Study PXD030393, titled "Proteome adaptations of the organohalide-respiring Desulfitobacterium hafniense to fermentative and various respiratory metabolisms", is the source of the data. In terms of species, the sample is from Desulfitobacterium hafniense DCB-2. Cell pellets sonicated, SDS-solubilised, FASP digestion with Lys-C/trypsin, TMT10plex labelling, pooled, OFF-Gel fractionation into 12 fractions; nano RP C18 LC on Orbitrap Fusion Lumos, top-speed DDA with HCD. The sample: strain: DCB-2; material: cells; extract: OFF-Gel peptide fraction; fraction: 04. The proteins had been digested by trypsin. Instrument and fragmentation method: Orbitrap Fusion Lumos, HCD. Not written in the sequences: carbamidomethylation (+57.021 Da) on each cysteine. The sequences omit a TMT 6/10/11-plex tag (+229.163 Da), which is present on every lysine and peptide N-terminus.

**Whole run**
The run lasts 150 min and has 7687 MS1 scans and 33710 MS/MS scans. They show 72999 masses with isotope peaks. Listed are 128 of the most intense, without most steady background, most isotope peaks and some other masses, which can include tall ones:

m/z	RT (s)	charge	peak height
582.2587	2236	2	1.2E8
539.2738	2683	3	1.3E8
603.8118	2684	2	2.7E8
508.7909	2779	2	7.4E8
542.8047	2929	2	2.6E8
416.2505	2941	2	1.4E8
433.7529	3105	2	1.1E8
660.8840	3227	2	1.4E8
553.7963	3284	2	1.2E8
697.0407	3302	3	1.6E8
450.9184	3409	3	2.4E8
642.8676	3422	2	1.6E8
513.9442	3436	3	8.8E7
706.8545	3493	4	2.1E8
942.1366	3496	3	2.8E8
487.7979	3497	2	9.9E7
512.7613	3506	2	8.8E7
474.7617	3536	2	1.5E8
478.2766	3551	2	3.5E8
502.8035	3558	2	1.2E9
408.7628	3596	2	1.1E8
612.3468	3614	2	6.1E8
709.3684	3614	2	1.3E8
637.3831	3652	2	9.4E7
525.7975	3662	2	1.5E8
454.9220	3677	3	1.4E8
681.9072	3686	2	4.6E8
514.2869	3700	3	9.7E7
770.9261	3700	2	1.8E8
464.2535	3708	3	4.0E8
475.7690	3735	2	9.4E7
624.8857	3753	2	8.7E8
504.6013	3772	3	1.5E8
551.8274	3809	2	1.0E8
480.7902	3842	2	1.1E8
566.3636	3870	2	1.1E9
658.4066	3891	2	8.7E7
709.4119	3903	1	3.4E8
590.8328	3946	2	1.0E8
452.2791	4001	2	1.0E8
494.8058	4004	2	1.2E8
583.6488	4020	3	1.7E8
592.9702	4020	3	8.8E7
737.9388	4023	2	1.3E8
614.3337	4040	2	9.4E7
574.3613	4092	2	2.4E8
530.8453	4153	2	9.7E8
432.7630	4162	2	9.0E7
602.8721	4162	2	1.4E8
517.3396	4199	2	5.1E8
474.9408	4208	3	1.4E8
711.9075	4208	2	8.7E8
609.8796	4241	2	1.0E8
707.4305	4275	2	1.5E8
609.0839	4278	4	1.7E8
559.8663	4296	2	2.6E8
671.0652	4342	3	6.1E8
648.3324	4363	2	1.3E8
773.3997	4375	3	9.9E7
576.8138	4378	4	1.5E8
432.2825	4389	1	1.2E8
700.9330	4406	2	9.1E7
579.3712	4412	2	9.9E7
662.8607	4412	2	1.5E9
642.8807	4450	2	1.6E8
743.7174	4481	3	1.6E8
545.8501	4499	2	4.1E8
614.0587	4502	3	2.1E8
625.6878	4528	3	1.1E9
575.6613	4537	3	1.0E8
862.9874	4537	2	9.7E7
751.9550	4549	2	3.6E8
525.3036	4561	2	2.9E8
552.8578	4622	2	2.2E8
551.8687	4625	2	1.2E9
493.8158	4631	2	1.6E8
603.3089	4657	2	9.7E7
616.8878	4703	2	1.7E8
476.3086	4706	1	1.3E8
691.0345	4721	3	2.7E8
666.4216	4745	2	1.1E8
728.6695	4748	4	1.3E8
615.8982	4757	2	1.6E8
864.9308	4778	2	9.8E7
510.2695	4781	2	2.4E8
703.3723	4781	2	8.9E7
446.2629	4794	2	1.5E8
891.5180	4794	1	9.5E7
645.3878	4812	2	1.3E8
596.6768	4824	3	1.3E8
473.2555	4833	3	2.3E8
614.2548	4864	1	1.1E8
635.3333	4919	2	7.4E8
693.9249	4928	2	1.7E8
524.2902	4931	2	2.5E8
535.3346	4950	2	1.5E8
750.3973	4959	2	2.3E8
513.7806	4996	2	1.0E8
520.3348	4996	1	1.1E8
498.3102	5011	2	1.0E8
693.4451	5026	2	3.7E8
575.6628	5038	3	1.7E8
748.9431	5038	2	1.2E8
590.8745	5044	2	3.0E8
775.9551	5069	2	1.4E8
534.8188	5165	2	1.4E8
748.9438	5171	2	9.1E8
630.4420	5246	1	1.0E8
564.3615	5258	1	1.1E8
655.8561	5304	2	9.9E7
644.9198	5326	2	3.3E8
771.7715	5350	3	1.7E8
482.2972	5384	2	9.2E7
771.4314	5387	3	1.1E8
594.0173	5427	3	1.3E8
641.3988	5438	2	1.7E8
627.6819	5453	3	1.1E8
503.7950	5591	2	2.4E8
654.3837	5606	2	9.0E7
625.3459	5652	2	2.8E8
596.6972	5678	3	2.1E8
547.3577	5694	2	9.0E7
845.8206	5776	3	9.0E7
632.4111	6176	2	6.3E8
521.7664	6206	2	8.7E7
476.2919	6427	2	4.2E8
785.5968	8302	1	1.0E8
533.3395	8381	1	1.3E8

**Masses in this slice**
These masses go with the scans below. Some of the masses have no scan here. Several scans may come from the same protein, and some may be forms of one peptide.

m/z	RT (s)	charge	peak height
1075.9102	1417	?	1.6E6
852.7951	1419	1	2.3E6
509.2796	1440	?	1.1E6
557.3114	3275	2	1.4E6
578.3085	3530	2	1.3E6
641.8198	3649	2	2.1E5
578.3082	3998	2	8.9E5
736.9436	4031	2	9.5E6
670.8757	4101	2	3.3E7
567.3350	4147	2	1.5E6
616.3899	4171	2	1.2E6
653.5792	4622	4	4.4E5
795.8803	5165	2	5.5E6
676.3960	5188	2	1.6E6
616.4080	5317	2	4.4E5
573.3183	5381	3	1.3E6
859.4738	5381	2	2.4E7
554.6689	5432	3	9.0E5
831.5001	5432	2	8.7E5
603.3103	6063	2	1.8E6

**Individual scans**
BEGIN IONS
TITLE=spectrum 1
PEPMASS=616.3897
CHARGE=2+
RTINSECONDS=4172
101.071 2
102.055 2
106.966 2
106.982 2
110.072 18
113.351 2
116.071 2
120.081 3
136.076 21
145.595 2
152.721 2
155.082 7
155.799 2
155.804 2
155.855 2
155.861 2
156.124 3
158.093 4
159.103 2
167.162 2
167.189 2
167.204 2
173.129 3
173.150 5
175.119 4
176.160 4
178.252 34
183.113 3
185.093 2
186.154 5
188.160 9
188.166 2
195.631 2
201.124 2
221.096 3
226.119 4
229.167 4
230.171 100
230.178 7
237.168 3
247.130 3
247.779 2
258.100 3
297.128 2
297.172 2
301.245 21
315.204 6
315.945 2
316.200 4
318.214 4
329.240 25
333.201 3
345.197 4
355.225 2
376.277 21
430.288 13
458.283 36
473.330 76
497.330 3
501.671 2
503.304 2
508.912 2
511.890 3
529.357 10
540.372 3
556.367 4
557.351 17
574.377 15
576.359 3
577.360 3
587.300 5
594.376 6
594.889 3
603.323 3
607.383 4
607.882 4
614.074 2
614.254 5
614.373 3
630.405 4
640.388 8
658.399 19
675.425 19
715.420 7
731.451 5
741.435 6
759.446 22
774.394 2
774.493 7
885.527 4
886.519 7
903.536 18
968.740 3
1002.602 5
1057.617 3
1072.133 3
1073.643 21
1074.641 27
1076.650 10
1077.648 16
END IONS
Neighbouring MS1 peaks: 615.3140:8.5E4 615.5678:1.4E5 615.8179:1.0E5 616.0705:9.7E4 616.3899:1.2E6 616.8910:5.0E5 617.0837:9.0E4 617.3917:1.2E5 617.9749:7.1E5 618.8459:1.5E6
Leading candidate: VEVTTPK, probability 0.99
From: Flagellar biosynthesis protein FlhF (Dhaf_4133, B8FTQ0)
Explained peaks:
102.06 imm(E)
173.13 internal VT-CO
183.11 internal VT-H2O
201.12 internal VT
230.17 intact tag
301.25 a1
329.24 b1
376.28 y1
430.29 a2
458.28 b2
473.33 y2
529.36 a3
556.37 y3-H2O
557.35 b3
574.38 y3
607.38 p-H2O++
607.88 p-H2O++ isotope
630.41 a4
640.39 b4-H2O
658.40 b4
675.43 y4
731.45 a5
741.44 b5-H2O
759.45 b5
774.49 y5
885.53 y6-H2O
886.52 y6-NH3
903.54 y6

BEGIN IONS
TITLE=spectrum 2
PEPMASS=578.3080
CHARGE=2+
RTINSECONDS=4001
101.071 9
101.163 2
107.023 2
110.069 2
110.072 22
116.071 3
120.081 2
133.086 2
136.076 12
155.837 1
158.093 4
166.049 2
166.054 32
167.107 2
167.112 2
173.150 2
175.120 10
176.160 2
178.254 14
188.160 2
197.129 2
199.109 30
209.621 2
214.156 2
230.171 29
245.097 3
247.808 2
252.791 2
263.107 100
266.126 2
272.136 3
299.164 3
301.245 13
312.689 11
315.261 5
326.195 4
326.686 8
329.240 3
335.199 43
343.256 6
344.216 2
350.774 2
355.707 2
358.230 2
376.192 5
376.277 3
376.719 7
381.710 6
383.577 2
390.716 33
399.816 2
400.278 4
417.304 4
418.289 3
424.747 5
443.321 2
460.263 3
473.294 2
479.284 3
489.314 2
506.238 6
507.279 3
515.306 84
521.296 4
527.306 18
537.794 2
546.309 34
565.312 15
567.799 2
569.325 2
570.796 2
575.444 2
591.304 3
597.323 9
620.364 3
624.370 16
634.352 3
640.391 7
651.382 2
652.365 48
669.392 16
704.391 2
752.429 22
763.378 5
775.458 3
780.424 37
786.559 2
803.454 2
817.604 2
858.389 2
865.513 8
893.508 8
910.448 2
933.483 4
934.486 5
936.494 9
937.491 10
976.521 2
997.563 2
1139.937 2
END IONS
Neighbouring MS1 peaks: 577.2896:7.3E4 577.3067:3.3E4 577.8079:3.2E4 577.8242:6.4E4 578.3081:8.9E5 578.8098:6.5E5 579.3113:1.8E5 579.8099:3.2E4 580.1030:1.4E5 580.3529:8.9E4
Leading candidate: IGDHQLPM(ox), probability 0.98
From: PSP1 domain protein (Dhaf_0062, B8FY26)
Explained peaks:
101.07 imm(Q)
110.07 imm(H)
166.05 y1
199.11 y2-CH4SO
230.17 intact tag
245.10 y2-H2O
263.11 y2
266.13 internal HQ
315.26 a1
326.69 b4++
343.26 b1
376.19 y3
381.71 b5-H2O++
390.72 b5++
400.28 b2
515.31 b3
546.31 p-CH4SO++
624.37 a4
634.35 b4-H2O
652.37 b4
752.43 a5
780.42 b5
865.51 a6
893.51 b6

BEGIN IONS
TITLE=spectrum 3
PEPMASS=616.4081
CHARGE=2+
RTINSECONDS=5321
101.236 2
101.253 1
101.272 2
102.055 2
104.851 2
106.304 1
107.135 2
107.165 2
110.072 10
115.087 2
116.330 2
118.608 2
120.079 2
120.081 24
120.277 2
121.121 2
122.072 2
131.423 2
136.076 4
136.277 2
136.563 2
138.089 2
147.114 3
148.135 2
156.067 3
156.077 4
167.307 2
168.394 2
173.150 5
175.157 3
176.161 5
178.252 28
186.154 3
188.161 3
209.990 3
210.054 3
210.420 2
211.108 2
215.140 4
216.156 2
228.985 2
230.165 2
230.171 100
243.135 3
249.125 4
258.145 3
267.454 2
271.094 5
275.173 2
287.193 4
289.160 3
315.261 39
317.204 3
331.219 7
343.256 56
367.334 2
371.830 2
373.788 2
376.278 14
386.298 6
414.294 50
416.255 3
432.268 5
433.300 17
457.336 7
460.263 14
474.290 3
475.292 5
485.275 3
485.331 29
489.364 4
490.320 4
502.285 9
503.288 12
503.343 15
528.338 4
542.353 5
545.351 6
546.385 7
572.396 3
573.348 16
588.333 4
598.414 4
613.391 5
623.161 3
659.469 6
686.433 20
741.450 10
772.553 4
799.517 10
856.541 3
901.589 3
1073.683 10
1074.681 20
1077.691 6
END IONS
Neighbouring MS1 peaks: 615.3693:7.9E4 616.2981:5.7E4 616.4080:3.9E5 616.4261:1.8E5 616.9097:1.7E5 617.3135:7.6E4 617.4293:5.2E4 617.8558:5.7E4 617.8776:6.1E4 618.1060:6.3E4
Leading candidate: TELLIGK, probability 0.99
From: UBA/THIF-type NAD/FAD binding protein (Dhaf_1368, B8G2A6)
Explained peaks:
102.06 imm(E)
230.17 intact tag
331.22 b1
376.28 y1
432.27 a2
433.30 y2
460.26 b2
545.35 a3
546.39 y3
573.35 b3
659.47 y4
686.43 b4
772.55 y5
799.52 b5
856.54 b6
901.59 y6

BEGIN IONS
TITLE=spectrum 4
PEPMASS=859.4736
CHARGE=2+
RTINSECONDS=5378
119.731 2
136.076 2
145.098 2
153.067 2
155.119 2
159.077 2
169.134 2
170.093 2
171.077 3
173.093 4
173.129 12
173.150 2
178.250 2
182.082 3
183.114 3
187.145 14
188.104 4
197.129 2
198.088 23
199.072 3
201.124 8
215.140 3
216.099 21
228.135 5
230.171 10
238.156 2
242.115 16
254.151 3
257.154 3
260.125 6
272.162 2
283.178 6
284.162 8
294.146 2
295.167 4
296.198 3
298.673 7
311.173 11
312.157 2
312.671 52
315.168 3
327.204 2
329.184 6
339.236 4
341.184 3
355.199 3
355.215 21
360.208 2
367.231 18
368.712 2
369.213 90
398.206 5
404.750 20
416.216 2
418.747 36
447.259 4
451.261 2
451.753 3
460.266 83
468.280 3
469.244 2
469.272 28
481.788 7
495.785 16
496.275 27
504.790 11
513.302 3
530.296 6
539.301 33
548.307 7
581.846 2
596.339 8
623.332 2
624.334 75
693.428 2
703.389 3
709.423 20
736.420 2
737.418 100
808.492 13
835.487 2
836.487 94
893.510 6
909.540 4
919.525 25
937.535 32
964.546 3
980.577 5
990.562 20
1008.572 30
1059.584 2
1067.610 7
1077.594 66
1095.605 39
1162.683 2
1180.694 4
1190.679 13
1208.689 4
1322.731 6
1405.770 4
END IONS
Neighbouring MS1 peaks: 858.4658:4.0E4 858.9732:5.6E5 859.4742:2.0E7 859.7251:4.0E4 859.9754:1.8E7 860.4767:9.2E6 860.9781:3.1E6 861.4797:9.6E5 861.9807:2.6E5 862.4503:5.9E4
Leading candidate: HEQLVTASINTIY, probability 0.99
From: Ferritin (Dhaf_2260, B8FST0)
Explained peaks:
136.08 imm(Y)
145.10 internal TA-CO
159.08 internal AS
173.09 internal TA
173.13 internal VT-CO
182.08 y1
183.11 internal VT-H2O
187.15 internal TI-CO
188.10 internal NT-CO
197.13 internal TI-H2O
198.09 internal NT-H2O
201.12 internal VT
215.14 internal TI
216.10 internal NT
228.14 internal IN
230.17 intact tag
242.12 internal TAS-H2O
254.15 internal VTA-H2O
260.13 internal TAS
272.16 internal VTA
295.17 y2
311.17 internal INT-H2O
315.17 internal SIN
329.18 internal INT
339.24 a1
367.23 b1
416.22 internal SINT
460.27 b6-H2O++
468.28 a2
469.27 b6++
495.79 b7-H2O++
496.28 b2
504.79 b7++
539.30 b8-H2O++
548.31 b8++
596.34 a3
624.33 b3
703.39 b11-H2O++
709.42 a4
737.42 b4
808.49 a5
836.49 b5
909.54 a6
919.53 b6-H2O
937.54 b6
980.58 a7
990.56 b7-H2O
1008.57 b7
1067.61 a8
1077.59 b8-H2O
1095.61 b8
1180.69 a9
1190.68 b9-H2O
1208.69 b9
1322.73 b10
1405.77 b11-H2O

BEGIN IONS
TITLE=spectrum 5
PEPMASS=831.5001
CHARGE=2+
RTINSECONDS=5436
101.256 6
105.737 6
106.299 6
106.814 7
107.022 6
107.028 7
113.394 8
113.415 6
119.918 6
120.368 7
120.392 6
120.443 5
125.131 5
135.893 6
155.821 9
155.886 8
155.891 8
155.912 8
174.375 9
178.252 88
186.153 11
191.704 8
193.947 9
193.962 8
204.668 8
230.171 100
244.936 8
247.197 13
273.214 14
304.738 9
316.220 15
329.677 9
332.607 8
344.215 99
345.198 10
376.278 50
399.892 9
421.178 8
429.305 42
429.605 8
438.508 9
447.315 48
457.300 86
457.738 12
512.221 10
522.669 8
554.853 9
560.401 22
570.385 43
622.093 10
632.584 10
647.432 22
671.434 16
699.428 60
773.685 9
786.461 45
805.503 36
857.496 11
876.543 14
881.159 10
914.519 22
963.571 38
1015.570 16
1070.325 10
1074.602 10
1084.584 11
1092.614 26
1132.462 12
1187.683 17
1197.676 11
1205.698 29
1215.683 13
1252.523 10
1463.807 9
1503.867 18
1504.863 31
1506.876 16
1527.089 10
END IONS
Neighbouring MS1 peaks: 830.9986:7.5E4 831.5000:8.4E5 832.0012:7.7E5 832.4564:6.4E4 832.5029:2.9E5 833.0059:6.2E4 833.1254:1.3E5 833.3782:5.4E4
Leading candidate: NILESAGTSLAK, probability 0.99
From: Endoribonuclease L-PSP (Dhaf_1323, B8G261)
Explained peaks:
230.17 intact tag
316.22 a1
344.22 b1
376.28 y1
429.31 a2
447.32 y2
457.30 b2
560.40 y3
570.39 b3
647.43 y4
671.43 a4
699.43 b4
786.46 b5
805.50 y6
857.50 b6
876.54 y7
914.52 b7
963.57 y8
1015.57 b8
1074.60 y9-H2O
1084.58 b9-H2O
1092.61 y9
1187.68 y10-H2O
1197.68 b10-H2O
1205.70 y10
1215.68 b10

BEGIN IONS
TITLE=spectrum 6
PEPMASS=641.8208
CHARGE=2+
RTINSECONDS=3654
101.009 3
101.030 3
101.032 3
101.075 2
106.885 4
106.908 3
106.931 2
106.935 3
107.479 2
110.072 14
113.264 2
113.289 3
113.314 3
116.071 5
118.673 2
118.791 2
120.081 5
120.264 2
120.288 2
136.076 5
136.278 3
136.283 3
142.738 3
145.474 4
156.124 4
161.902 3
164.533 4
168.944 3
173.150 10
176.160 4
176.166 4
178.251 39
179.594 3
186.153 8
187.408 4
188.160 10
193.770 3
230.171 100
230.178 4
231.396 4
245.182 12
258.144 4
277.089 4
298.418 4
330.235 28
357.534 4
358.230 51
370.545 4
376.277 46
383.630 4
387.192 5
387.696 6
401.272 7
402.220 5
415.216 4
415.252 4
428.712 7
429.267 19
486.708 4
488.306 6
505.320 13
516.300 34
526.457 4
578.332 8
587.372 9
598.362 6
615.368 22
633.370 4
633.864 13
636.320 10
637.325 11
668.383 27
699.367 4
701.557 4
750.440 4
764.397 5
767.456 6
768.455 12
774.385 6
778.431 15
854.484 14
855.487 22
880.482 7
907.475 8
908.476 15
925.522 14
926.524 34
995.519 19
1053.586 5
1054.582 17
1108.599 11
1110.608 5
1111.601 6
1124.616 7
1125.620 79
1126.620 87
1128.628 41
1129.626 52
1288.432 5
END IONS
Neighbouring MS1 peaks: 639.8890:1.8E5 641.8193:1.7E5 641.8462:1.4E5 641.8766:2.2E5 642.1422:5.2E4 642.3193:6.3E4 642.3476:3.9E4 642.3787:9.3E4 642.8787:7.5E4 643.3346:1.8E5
Leading candidate: no peptide assigned
A peptide near this m/z would explain some peaks: QASVYEK/2 at m/z 641.88, with y1 376.28, b2 429.27, y2 505.32, b3 516.30, b4 615.37, y3 668.38, b5 778.43, y5 854.48, b6 907.48, y6 925.52

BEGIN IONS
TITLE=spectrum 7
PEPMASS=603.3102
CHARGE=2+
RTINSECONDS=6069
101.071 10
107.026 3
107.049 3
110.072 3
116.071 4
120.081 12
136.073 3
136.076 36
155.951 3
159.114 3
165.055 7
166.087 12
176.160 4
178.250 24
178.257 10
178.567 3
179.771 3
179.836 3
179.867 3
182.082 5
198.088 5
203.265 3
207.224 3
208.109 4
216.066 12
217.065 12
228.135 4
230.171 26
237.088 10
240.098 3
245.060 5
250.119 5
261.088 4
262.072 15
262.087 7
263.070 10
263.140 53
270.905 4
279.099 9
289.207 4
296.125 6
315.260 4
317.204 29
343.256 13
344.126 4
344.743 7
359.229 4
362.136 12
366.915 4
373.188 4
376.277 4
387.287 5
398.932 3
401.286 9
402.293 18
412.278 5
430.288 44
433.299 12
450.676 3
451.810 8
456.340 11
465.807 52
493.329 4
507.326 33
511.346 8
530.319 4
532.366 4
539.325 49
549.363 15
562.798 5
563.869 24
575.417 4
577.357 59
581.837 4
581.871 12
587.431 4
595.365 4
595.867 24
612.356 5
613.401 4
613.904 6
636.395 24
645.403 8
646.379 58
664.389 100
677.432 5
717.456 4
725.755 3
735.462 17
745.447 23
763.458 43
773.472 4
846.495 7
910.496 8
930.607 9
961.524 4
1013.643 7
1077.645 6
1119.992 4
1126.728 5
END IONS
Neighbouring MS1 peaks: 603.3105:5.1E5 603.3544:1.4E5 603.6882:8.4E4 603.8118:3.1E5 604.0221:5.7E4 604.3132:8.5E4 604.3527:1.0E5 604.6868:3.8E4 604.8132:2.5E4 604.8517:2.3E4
Leading candidate: SIFSVM(ox)NY, probability 0.99
From: Phosphoenolpyruvate carboxykinase (ATP) (pckA, B8FZX0)
Explained peaks:
120.08 imm(F)
136.08 imm(Y)
182.08 y1
230.17 intact tag
279.10 y2-NH3
289.21 a1
296.13 y2
317.20 b1
402.29 a2
412.28 b2-H2O
430.29 b2
549.36 a3
577.36 b3
636.40 a4
646.38 b4-H2O
664.39 b4
735.46 a5
745.45 b5-H2O
763.46 b5
846.50 b6-CH4SO
910.50 b6

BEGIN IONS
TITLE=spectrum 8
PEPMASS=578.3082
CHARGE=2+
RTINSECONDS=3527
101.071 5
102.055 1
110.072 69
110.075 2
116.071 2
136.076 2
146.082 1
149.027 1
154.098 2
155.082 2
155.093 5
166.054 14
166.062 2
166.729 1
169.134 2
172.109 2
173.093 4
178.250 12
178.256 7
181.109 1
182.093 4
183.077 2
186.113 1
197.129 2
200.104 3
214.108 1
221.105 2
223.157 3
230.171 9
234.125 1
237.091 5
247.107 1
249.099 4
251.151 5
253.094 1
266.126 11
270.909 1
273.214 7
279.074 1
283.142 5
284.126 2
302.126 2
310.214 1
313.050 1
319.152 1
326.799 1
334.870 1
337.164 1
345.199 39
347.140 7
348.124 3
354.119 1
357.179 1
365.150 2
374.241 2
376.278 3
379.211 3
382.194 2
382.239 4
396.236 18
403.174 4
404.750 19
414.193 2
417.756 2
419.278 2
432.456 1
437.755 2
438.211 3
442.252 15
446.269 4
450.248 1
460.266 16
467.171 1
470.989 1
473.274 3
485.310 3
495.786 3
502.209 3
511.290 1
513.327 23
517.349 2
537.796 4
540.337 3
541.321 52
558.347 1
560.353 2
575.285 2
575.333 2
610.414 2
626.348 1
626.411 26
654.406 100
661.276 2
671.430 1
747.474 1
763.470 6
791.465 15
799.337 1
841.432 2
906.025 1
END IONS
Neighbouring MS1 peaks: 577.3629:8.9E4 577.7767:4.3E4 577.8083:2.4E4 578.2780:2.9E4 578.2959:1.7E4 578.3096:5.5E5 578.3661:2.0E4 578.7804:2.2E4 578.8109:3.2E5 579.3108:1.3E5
Leading candidate: DPVLHQAM(ox), probability 0.99
From: Transposase (Dhaf_1931, B8FR56)
Explained peaks:
101.07 imm(Q)
102.06 y1-CH4SO
110.07 imm(H)
166.05 y1
169.13 internal PV-CO
172.11 internal QA-CO
173.09 y2-CH4SO
197.13 internal PV
200.10 internal QA
223.16 internal LH-CO
230.17 intact tag
237.09 y2
251.15 internal LH
266.13 internal HQ
310.21 internal PVL
337.16 internal HQA
345.20 b1
347.14 y3-H2O
348.12 y3-NH3
365.15 y3
379.21 internal LHQ
396.24 b5++
438.21 y4-CH4SO
442.25 b2
450.25 internal LHQA
460.27 b6++
495.79 b7++
502.21 y4
513.33 a3
541.32 b3
575.33 internal PVLHQ
626.41 a4
654.41 b4
763.47 a5
791.47 b5

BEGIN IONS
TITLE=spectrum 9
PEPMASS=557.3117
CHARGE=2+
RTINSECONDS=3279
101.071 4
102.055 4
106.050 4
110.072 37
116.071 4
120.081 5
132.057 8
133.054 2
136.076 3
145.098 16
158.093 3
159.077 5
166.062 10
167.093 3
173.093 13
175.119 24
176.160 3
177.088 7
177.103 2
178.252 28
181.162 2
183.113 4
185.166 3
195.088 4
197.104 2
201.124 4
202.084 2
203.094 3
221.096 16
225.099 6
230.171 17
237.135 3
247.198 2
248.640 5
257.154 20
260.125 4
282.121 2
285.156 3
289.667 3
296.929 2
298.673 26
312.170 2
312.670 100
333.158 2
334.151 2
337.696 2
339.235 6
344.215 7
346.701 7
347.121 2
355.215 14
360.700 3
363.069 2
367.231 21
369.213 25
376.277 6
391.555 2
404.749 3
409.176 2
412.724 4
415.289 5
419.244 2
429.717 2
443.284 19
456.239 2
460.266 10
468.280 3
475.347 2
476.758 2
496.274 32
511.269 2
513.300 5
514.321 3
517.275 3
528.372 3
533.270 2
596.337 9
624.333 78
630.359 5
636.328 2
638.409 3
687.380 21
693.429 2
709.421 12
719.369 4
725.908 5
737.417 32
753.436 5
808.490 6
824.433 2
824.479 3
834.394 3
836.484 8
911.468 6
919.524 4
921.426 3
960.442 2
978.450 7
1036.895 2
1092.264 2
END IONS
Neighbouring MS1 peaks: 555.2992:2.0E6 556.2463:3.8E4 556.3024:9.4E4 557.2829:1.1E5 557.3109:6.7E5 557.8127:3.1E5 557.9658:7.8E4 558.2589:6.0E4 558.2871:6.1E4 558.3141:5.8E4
Against scan 4, the neutral mass is about 604.32 Da lighter. The peaks in common include scan 4's b1, b2, b3, b4 and b5.
Leading candidate: HEQLVTAS, probability 0.99
From: Ferritin (Dhaf_2260, B8FST0)
Explained peaks:
101.07 imm(Q)
102.06 imm(E)
106.05 y1
110.07 imm(H)
159.08 y2-H2O
177.09 y2
230.17 intact tag
260.13 y3-H2O
339.24 a1
360.70 b4-NH3++
367.23 b1
369.21 b4++
460.27 b6-H2O++
468.28 a2
496.27 b2
596.34 a3
624.33 b3
709.42 a4
737.42 b4
808.49 a5
836.48 b5
919.52 b6-H2O

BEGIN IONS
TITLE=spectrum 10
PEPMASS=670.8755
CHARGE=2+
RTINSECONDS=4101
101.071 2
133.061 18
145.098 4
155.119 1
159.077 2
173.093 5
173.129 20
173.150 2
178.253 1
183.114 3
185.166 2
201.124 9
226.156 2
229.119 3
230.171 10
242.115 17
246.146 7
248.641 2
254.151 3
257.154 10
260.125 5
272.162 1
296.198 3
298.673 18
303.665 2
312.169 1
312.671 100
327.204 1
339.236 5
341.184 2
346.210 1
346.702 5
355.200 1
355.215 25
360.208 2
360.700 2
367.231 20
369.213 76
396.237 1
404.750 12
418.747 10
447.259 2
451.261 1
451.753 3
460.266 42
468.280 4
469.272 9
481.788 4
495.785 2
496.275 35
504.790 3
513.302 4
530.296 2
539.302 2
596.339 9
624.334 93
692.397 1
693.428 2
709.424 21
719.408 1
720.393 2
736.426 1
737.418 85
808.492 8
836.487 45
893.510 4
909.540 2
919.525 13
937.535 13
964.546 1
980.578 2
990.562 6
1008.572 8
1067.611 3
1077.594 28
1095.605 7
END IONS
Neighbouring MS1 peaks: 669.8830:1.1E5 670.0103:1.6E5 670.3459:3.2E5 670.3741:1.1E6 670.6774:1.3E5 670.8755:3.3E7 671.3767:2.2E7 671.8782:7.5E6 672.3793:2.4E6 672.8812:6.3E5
Compared with scan 9, this peptide measures about 227.13 Da heavier. Recurring here: that scan's b1, b2, b3, b4 and b5.
Leading candidate: HEQLVTASIN, probability 0.99
From: Ferritin (Dhaf_2260, B8FST0)
Explained peaks:
101.07 imm(Q)
133.06 y1
145.10 internal TA-CO
159.08 internal AS
173.09 internal TA
173.13 internal VT-CO
183.11 internal VT-H2O
201.12 internal VT
229.12 y2-NH3
230.17 intact tag
242.12 internal TAS-H2O
246.15 y2
254.15 internal VTA-H2O
260.13 internal TAS
272.16 internal VTA
339.24 a1
367.23 b1
418.75 b5++
460.27 b6-H2O++
468.28 a2
469.27 b6++
495.79 b7-H2O++
496.28 b2
504.79 b7++
539.30 b8-H2O++
596.34 a3
624.33 b3
709.42 a4
719.41 b4-H2O
720.39 b4-NH3
737.42 b4
808.49 a5
836.49 b5
909.54 a6
919.53 b6-H2O
937.54 b6
980.58 a7
990.56 b7-H2O
1008.57 b7
1067.61 a8
1077.59 b8-H2O
1095.61 b8

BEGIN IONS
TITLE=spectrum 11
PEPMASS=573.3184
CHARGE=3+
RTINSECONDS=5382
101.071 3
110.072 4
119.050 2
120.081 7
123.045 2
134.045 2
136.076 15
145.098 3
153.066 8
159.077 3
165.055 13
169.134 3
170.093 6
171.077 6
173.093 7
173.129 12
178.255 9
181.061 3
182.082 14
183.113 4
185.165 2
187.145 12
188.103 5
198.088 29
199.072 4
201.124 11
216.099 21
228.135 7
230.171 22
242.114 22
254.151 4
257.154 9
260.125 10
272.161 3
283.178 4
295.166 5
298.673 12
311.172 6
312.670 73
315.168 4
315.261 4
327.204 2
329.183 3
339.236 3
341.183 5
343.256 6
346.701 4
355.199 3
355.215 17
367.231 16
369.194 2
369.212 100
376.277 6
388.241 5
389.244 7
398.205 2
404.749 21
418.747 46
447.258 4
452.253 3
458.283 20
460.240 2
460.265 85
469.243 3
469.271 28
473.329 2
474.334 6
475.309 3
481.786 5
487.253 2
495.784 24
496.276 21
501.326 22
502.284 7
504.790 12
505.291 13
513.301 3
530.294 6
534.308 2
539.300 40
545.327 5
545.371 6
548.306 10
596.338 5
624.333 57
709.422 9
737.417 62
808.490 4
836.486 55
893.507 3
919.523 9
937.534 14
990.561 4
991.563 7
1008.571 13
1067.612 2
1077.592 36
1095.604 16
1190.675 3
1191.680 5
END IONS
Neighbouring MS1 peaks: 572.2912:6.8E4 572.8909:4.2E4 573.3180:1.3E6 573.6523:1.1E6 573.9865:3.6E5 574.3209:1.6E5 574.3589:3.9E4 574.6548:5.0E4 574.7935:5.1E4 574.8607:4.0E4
The same neutral mass as scan 4, in a different charge state and at about the same time. Shared peaks include scan 4's b6, b6++, b7, b7++, b8, b8++, y1 and y2.
Leading candidate: HEQLVTASINTIY, probability 0.99
From: Ferritin (Dhaf_2260, B8FST0)
Explained peaks:
101.07 imm(Q)
110.07 imm(H)
136.08 imm(Y)
145.10 internal TA-CO
159.08 internal AS
173.09 internal TA
173.13 internal VT-CO
182.08 y1
183.11 internal VT-H2O
188.10 internal NT-CO
198.09 internal NT-H2O
201.12 internal VT
216.10 internal NT
228.14 internal IN
230.17 intact tag
242.11 internal TAS-H2O
254.15 internal VTA-H2O
260.13 internal TAS
272.16 internal VTA
295.17 y2
311.17 internal INT-H2O
312.67 b3++
315.17 internal SIN
329.18 internal INT
339.24 a1
367.23 b1
369.21 b4++
418.75 b5++
460.27 b6-H2O++
469.27 b6++
495.78 b7-H2O++
496.28 b2
504.79 b7++
505.29 b7++ isotope
539.30 b8-H2O++
548.31 b8++
596.34 a3
624.33 b3
709.42 a4
737.42 b4
808.49 a5
836.49 b5
919.52 b6-H2O
937.53 b6
990.56 b7-H2O
1008.57 b7
1067.61 a8
1077.59 b8-H2O
1095.60 b8
1190.68 b9-H2O

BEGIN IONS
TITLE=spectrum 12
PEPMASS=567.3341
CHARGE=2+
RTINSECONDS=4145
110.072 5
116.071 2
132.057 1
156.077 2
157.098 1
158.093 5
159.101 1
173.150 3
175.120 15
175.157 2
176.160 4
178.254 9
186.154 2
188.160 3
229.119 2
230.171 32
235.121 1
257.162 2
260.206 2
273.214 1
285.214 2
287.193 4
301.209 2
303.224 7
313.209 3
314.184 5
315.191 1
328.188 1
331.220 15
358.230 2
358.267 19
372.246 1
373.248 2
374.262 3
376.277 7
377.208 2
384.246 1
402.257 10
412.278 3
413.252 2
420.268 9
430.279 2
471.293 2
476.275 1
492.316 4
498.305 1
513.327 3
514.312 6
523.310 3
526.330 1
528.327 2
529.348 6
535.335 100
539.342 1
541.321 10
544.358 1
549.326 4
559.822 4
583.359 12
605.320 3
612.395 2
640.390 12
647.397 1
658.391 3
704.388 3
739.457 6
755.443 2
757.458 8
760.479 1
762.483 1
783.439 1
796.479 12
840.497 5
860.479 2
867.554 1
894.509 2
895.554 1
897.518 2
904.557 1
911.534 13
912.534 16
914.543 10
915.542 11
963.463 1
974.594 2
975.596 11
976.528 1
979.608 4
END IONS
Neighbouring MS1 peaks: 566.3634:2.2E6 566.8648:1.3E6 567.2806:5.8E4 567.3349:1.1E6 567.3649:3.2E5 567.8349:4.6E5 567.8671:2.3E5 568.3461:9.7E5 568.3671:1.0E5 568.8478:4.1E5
Leading candidate: M(ox)VEVVGVR, probability 0.99
From: PSP1 domain protein (Dhaf_0062, B8FY26)
Explained peaks:
158.09 y1-NH3
175.12 y1
230.17 intact tag
257.16 y2-NH3
314.18 y3-NH3
377.21 b1
412.28 b2-CH4SO
413.25 y4-NH3
430.28 y4
476.28 b2
529.35 y5
535.34 p-CH4SO++
541.32 b3-CH4SO
605.32 b3
640.39 b4-CH4SO
658.39 y6
704.39 b4
739.46 b5-CH4SO
757.46 y7
796.48 b6-CH4SO
860.48 b6
895.55 b7-CH4SO

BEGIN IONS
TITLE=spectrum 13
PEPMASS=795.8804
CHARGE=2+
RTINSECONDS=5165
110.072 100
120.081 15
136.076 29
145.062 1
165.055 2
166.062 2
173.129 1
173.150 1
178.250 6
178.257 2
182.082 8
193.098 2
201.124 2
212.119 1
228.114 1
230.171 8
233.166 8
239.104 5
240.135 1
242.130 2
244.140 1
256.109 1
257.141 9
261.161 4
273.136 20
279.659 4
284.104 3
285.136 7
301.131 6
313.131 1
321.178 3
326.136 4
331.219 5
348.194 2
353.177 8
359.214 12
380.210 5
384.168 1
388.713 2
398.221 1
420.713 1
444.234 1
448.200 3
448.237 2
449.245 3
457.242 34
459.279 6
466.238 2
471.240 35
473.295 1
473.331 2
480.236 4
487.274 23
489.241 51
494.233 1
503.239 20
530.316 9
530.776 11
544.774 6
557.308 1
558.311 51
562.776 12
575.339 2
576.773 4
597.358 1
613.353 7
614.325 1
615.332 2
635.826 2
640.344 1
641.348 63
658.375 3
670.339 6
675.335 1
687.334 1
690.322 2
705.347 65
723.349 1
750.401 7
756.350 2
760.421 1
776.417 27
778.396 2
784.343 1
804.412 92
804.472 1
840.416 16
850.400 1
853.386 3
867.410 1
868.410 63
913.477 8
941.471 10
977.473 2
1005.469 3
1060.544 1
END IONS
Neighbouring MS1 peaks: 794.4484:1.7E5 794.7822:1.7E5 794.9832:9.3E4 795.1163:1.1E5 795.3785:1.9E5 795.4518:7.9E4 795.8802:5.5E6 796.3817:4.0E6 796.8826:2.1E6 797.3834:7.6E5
Leading candidate: EQAM(ox)YHFLSGY, probability 0.99
From: Phosphoenolpyruvate carboxykinase (ATP) (pckA, B8FZX0)
Explained peaks:
110.07 imm(H)
120.08 imm(F)
136.08 imm(Y)
145.06 internal SG
173.13 internal LS-CO
182.08 y1
201.12 internal LS
230.17 intact tag
233.17 internal FL-CO
239.10 y2
257.14 internal HF-CO
261.16 internal FL
273.14 internal YH-CO
285.14 internal HF
301.13 internal YH
326.14 y3
331.22 a1
348.19 internal FLS
359.21 b1
398.22 internal HFL
448.20 internal YHF
459.28 a2
487.27 b2
494.23 b6-H2O++
503.24 b6++
530.32 a3
558.31 b3
576.77 b7++
641.35 b4-CH4SO
687.33 b4-H2O
705.35 b4
723.35 y6
804.41 b5-CH4SO
840.42 a5
850.40 b5-H2O
868.41 b5
941.47 b6-CH4SO
977.47 a6
1005.47 b6

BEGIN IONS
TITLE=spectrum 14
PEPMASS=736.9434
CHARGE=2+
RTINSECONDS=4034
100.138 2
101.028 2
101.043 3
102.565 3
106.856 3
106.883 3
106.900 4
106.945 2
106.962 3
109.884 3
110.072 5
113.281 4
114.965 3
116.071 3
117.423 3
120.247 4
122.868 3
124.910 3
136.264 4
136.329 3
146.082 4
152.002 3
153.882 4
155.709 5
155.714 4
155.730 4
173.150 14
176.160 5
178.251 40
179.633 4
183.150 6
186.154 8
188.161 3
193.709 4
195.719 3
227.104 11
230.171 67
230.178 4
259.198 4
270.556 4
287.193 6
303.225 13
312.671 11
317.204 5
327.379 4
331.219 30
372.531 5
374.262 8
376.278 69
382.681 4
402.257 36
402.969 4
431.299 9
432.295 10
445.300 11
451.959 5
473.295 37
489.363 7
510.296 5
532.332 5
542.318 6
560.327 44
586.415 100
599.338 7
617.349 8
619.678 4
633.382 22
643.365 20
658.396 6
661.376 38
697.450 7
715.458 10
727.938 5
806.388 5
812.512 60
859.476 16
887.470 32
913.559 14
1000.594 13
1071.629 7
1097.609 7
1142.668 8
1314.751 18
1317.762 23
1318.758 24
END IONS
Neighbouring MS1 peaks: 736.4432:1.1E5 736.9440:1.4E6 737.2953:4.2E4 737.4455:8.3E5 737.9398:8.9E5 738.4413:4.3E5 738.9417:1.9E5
Leading candidate: TAASTPEPIK, probability 0.99
From: Uncharacterized protein (Dhaf_3720, B8FRH6)
Explained peaks:
227.10 internal PE
230.17 intact tag
303.23 a1
331.22 b1
374.26 a2
376.28 y1
402.26 b2
445.30 a3
473.30 b3
489.36 y2
532.33 a4
542.32 b4-H2O
560.33 b4
586.42 y3
633.38 a5
643.37 b5-H2O
661.38 b5
697.45 y4-H2O
715.46 y4
727.94 p-H2O++
812.51 y5
859.48 a7
887.47 b7
913.56 y6
1000.59 y7
1071.63 y8
1097.61 b9
1142.67 y9

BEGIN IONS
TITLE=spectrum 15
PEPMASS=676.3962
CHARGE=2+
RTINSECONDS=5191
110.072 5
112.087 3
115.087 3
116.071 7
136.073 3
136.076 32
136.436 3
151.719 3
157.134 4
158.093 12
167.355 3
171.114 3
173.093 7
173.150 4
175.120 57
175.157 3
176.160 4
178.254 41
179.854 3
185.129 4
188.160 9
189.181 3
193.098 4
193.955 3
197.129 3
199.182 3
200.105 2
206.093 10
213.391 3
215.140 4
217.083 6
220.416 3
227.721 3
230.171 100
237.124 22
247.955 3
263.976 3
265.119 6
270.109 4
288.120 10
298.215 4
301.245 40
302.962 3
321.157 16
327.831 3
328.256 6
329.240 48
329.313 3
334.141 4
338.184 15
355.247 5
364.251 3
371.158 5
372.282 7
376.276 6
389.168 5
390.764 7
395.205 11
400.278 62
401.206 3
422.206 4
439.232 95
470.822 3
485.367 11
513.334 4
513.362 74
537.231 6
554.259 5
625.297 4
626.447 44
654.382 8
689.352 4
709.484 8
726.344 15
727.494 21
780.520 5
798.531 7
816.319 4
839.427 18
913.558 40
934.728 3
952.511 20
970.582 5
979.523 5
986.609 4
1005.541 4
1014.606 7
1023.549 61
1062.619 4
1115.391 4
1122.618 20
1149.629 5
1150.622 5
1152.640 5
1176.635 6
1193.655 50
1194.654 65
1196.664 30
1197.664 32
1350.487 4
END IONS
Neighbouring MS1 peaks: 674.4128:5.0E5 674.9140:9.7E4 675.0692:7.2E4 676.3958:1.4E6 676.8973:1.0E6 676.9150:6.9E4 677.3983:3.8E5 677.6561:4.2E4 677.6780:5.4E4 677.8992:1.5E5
Leading candidate: VALITADTYR, probability 0.99
From: Flagellar biosynthesis protein FlhF (Dhaf_4133, B8FTQ0)
Explained peaks:
112.09 imm(R-NH3)
136.08 imm(Y)
157.13 internal AL-CO
158.09 y1-NH3
173.09 internal TA
175.12 y1
185.13 internal AL
197.13 internal IT-H2O
215.14 internal IT
217.08 internal DT
230.17 intact tag
237.12 internal TY-CO
265.12 internal TY
270.11 internal TAD-H2O
288.12 internal TAD
298.22 internal ALI
301.25 a1
321.16 y2-NH3
329.24 b1
338.18 y2
372.28 a2
389.17 internal TADT
400.28 b2
401.21 internal ITAD
422.21 y3-NH3
439.23 y3
485.37 a3
513.36 b3
537.23 y4-NH3
554.26 y4
625.30 y5
626.45 b4
709.48 b5-H2O
726.34 y6
727.49 b5
780.52 b6-H2O
798.53 b6
839.43 y7
913.56 b7
952.51 y8
986.61 a8
1005.54 y9-H2O
1014.61 b8
1023.55 y9

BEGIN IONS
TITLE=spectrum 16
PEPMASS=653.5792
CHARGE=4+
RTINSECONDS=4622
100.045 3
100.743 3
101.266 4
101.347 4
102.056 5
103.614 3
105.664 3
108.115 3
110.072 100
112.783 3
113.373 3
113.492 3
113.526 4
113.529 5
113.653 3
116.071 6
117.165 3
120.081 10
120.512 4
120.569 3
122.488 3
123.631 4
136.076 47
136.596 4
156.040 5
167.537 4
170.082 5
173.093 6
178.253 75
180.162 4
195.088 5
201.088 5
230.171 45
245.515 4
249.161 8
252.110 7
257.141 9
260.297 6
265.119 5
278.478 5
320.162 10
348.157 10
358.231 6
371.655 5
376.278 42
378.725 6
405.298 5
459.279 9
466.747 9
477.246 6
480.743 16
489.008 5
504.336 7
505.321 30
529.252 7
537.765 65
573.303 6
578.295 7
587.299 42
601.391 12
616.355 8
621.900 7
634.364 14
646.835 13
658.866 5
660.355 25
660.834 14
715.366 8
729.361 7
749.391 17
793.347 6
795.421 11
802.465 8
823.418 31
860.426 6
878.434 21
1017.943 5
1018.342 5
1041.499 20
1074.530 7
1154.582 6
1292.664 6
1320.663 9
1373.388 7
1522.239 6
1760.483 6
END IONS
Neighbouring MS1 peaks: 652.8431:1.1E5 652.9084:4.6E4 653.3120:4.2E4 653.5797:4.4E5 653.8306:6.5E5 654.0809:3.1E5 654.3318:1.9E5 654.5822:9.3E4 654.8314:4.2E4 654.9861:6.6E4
Leading candidate: QTSNYHNVFHLYEDEEK, probability 0.99
From: Transposase (Dhaf_1931, B8FR56)
Explained peaks:
102.06 imm(E)
110.07 imm(H)
120.08 imm(F)
136.08 imm(Y)
230.17 intact tag
252.11 internal HN
358.23 b1
376.28 y1
459.28 b2
480.74 b6++
505.32 y2
529.25 b7-NH3++
537.77 b7++
578.30 b8-H2O++
587.30 b8++
616.36 y3-H2O
634.36 y3
660.36 b4
660.83 b9++
729.36 b10++
749.39 y4
795.42 a5
823.42 b5
860.43 y5-H2O
878.43 y5
1041.50 y6
1074.53 b7
1154.58 y7
1292.66 a9
1320.66 b9

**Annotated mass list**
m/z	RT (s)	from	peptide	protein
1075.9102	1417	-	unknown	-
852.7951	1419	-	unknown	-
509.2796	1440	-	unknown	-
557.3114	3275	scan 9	HEQLVTAS	Ferritin (B8FST0)
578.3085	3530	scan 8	DPVLHQAM(ox)	Transposase (B8FR56)
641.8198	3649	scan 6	unknown	-
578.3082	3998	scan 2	IGDHQLPM(ox)	PSP1 domain protein (B8FY26)
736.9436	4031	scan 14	TAASTPEPIK	Uncharacterized protein (B8FRH6)
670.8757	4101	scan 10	HEQLVTASIN	Ferritin (B8FST0)
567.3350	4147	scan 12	M(ox)VEVVGVR	PSP1 domain protein (B8FY26)
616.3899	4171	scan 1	VEVTTPK	Flagellar biosynthesis protein FlhF (B8FTQ0)
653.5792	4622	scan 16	QTSNYHNVFHLYEDEEK	Transposase (B8FR56)
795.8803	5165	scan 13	EQAM(ox)YHFLSGY	pckA
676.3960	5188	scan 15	VALITADTYR	Flagellar biosynthesis protein FlhF (B8FTQ0)
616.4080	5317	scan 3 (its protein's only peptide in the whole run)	TELLIGK	UBA/THIF-type NAD/FAD binding protein (B8G2A6) (rests on one peptide)
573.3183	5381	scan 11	HEQLVTASINTIY	Ferritin (B8FST0)
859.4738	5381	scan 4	HEQLVTASINTIY	Ferritin (B8FST0)
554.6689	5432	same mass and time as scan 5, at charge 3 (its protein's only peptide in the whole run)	NILESAGTSLAK	Endoribonuclease L-PSP (B8G261) (rests on one peptide)
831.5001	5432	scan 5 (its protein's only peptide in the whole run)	NILESAGTSLAK	Endoribonuclease L-PSP (B8G261) (rests on one peptide)
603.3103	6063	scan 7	SIFSVM(ox)NY	pckA

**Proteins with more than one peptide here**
- Scans 1 and 15: 2 peptides of Flagellar biosynthesis protein FlhF (Dhaf_4133, B8FTQ0). These scans cover residues 107-113 and 248-257 of its 412 residues.
- Scans 2 and 12: 2 peptides of PSP1 domain protein (Dhaf_0062, B8FY26). These scans cover residues 1-8 and 93-100 of its 282 residues.
- Scans 4, 9, 10 and 11: 3 peptides of Ferritin (Dhaf_2260, B8FST0). These scans cover residues 93-105 of its 170 residues.
- Scans 7 and 13: 2 peptides of Phosphoenolpyruvate carboxykinase (ATP) (pckA, B8FZX0). These scans cover residues 185-192 and 348-358 of its 513 residues.
- Scans 8 and 16: 2 peptides of Transposase (Dhaf_1931, B8FR56). These scans cover residues 136-152 and 211-218 of its 308 residues.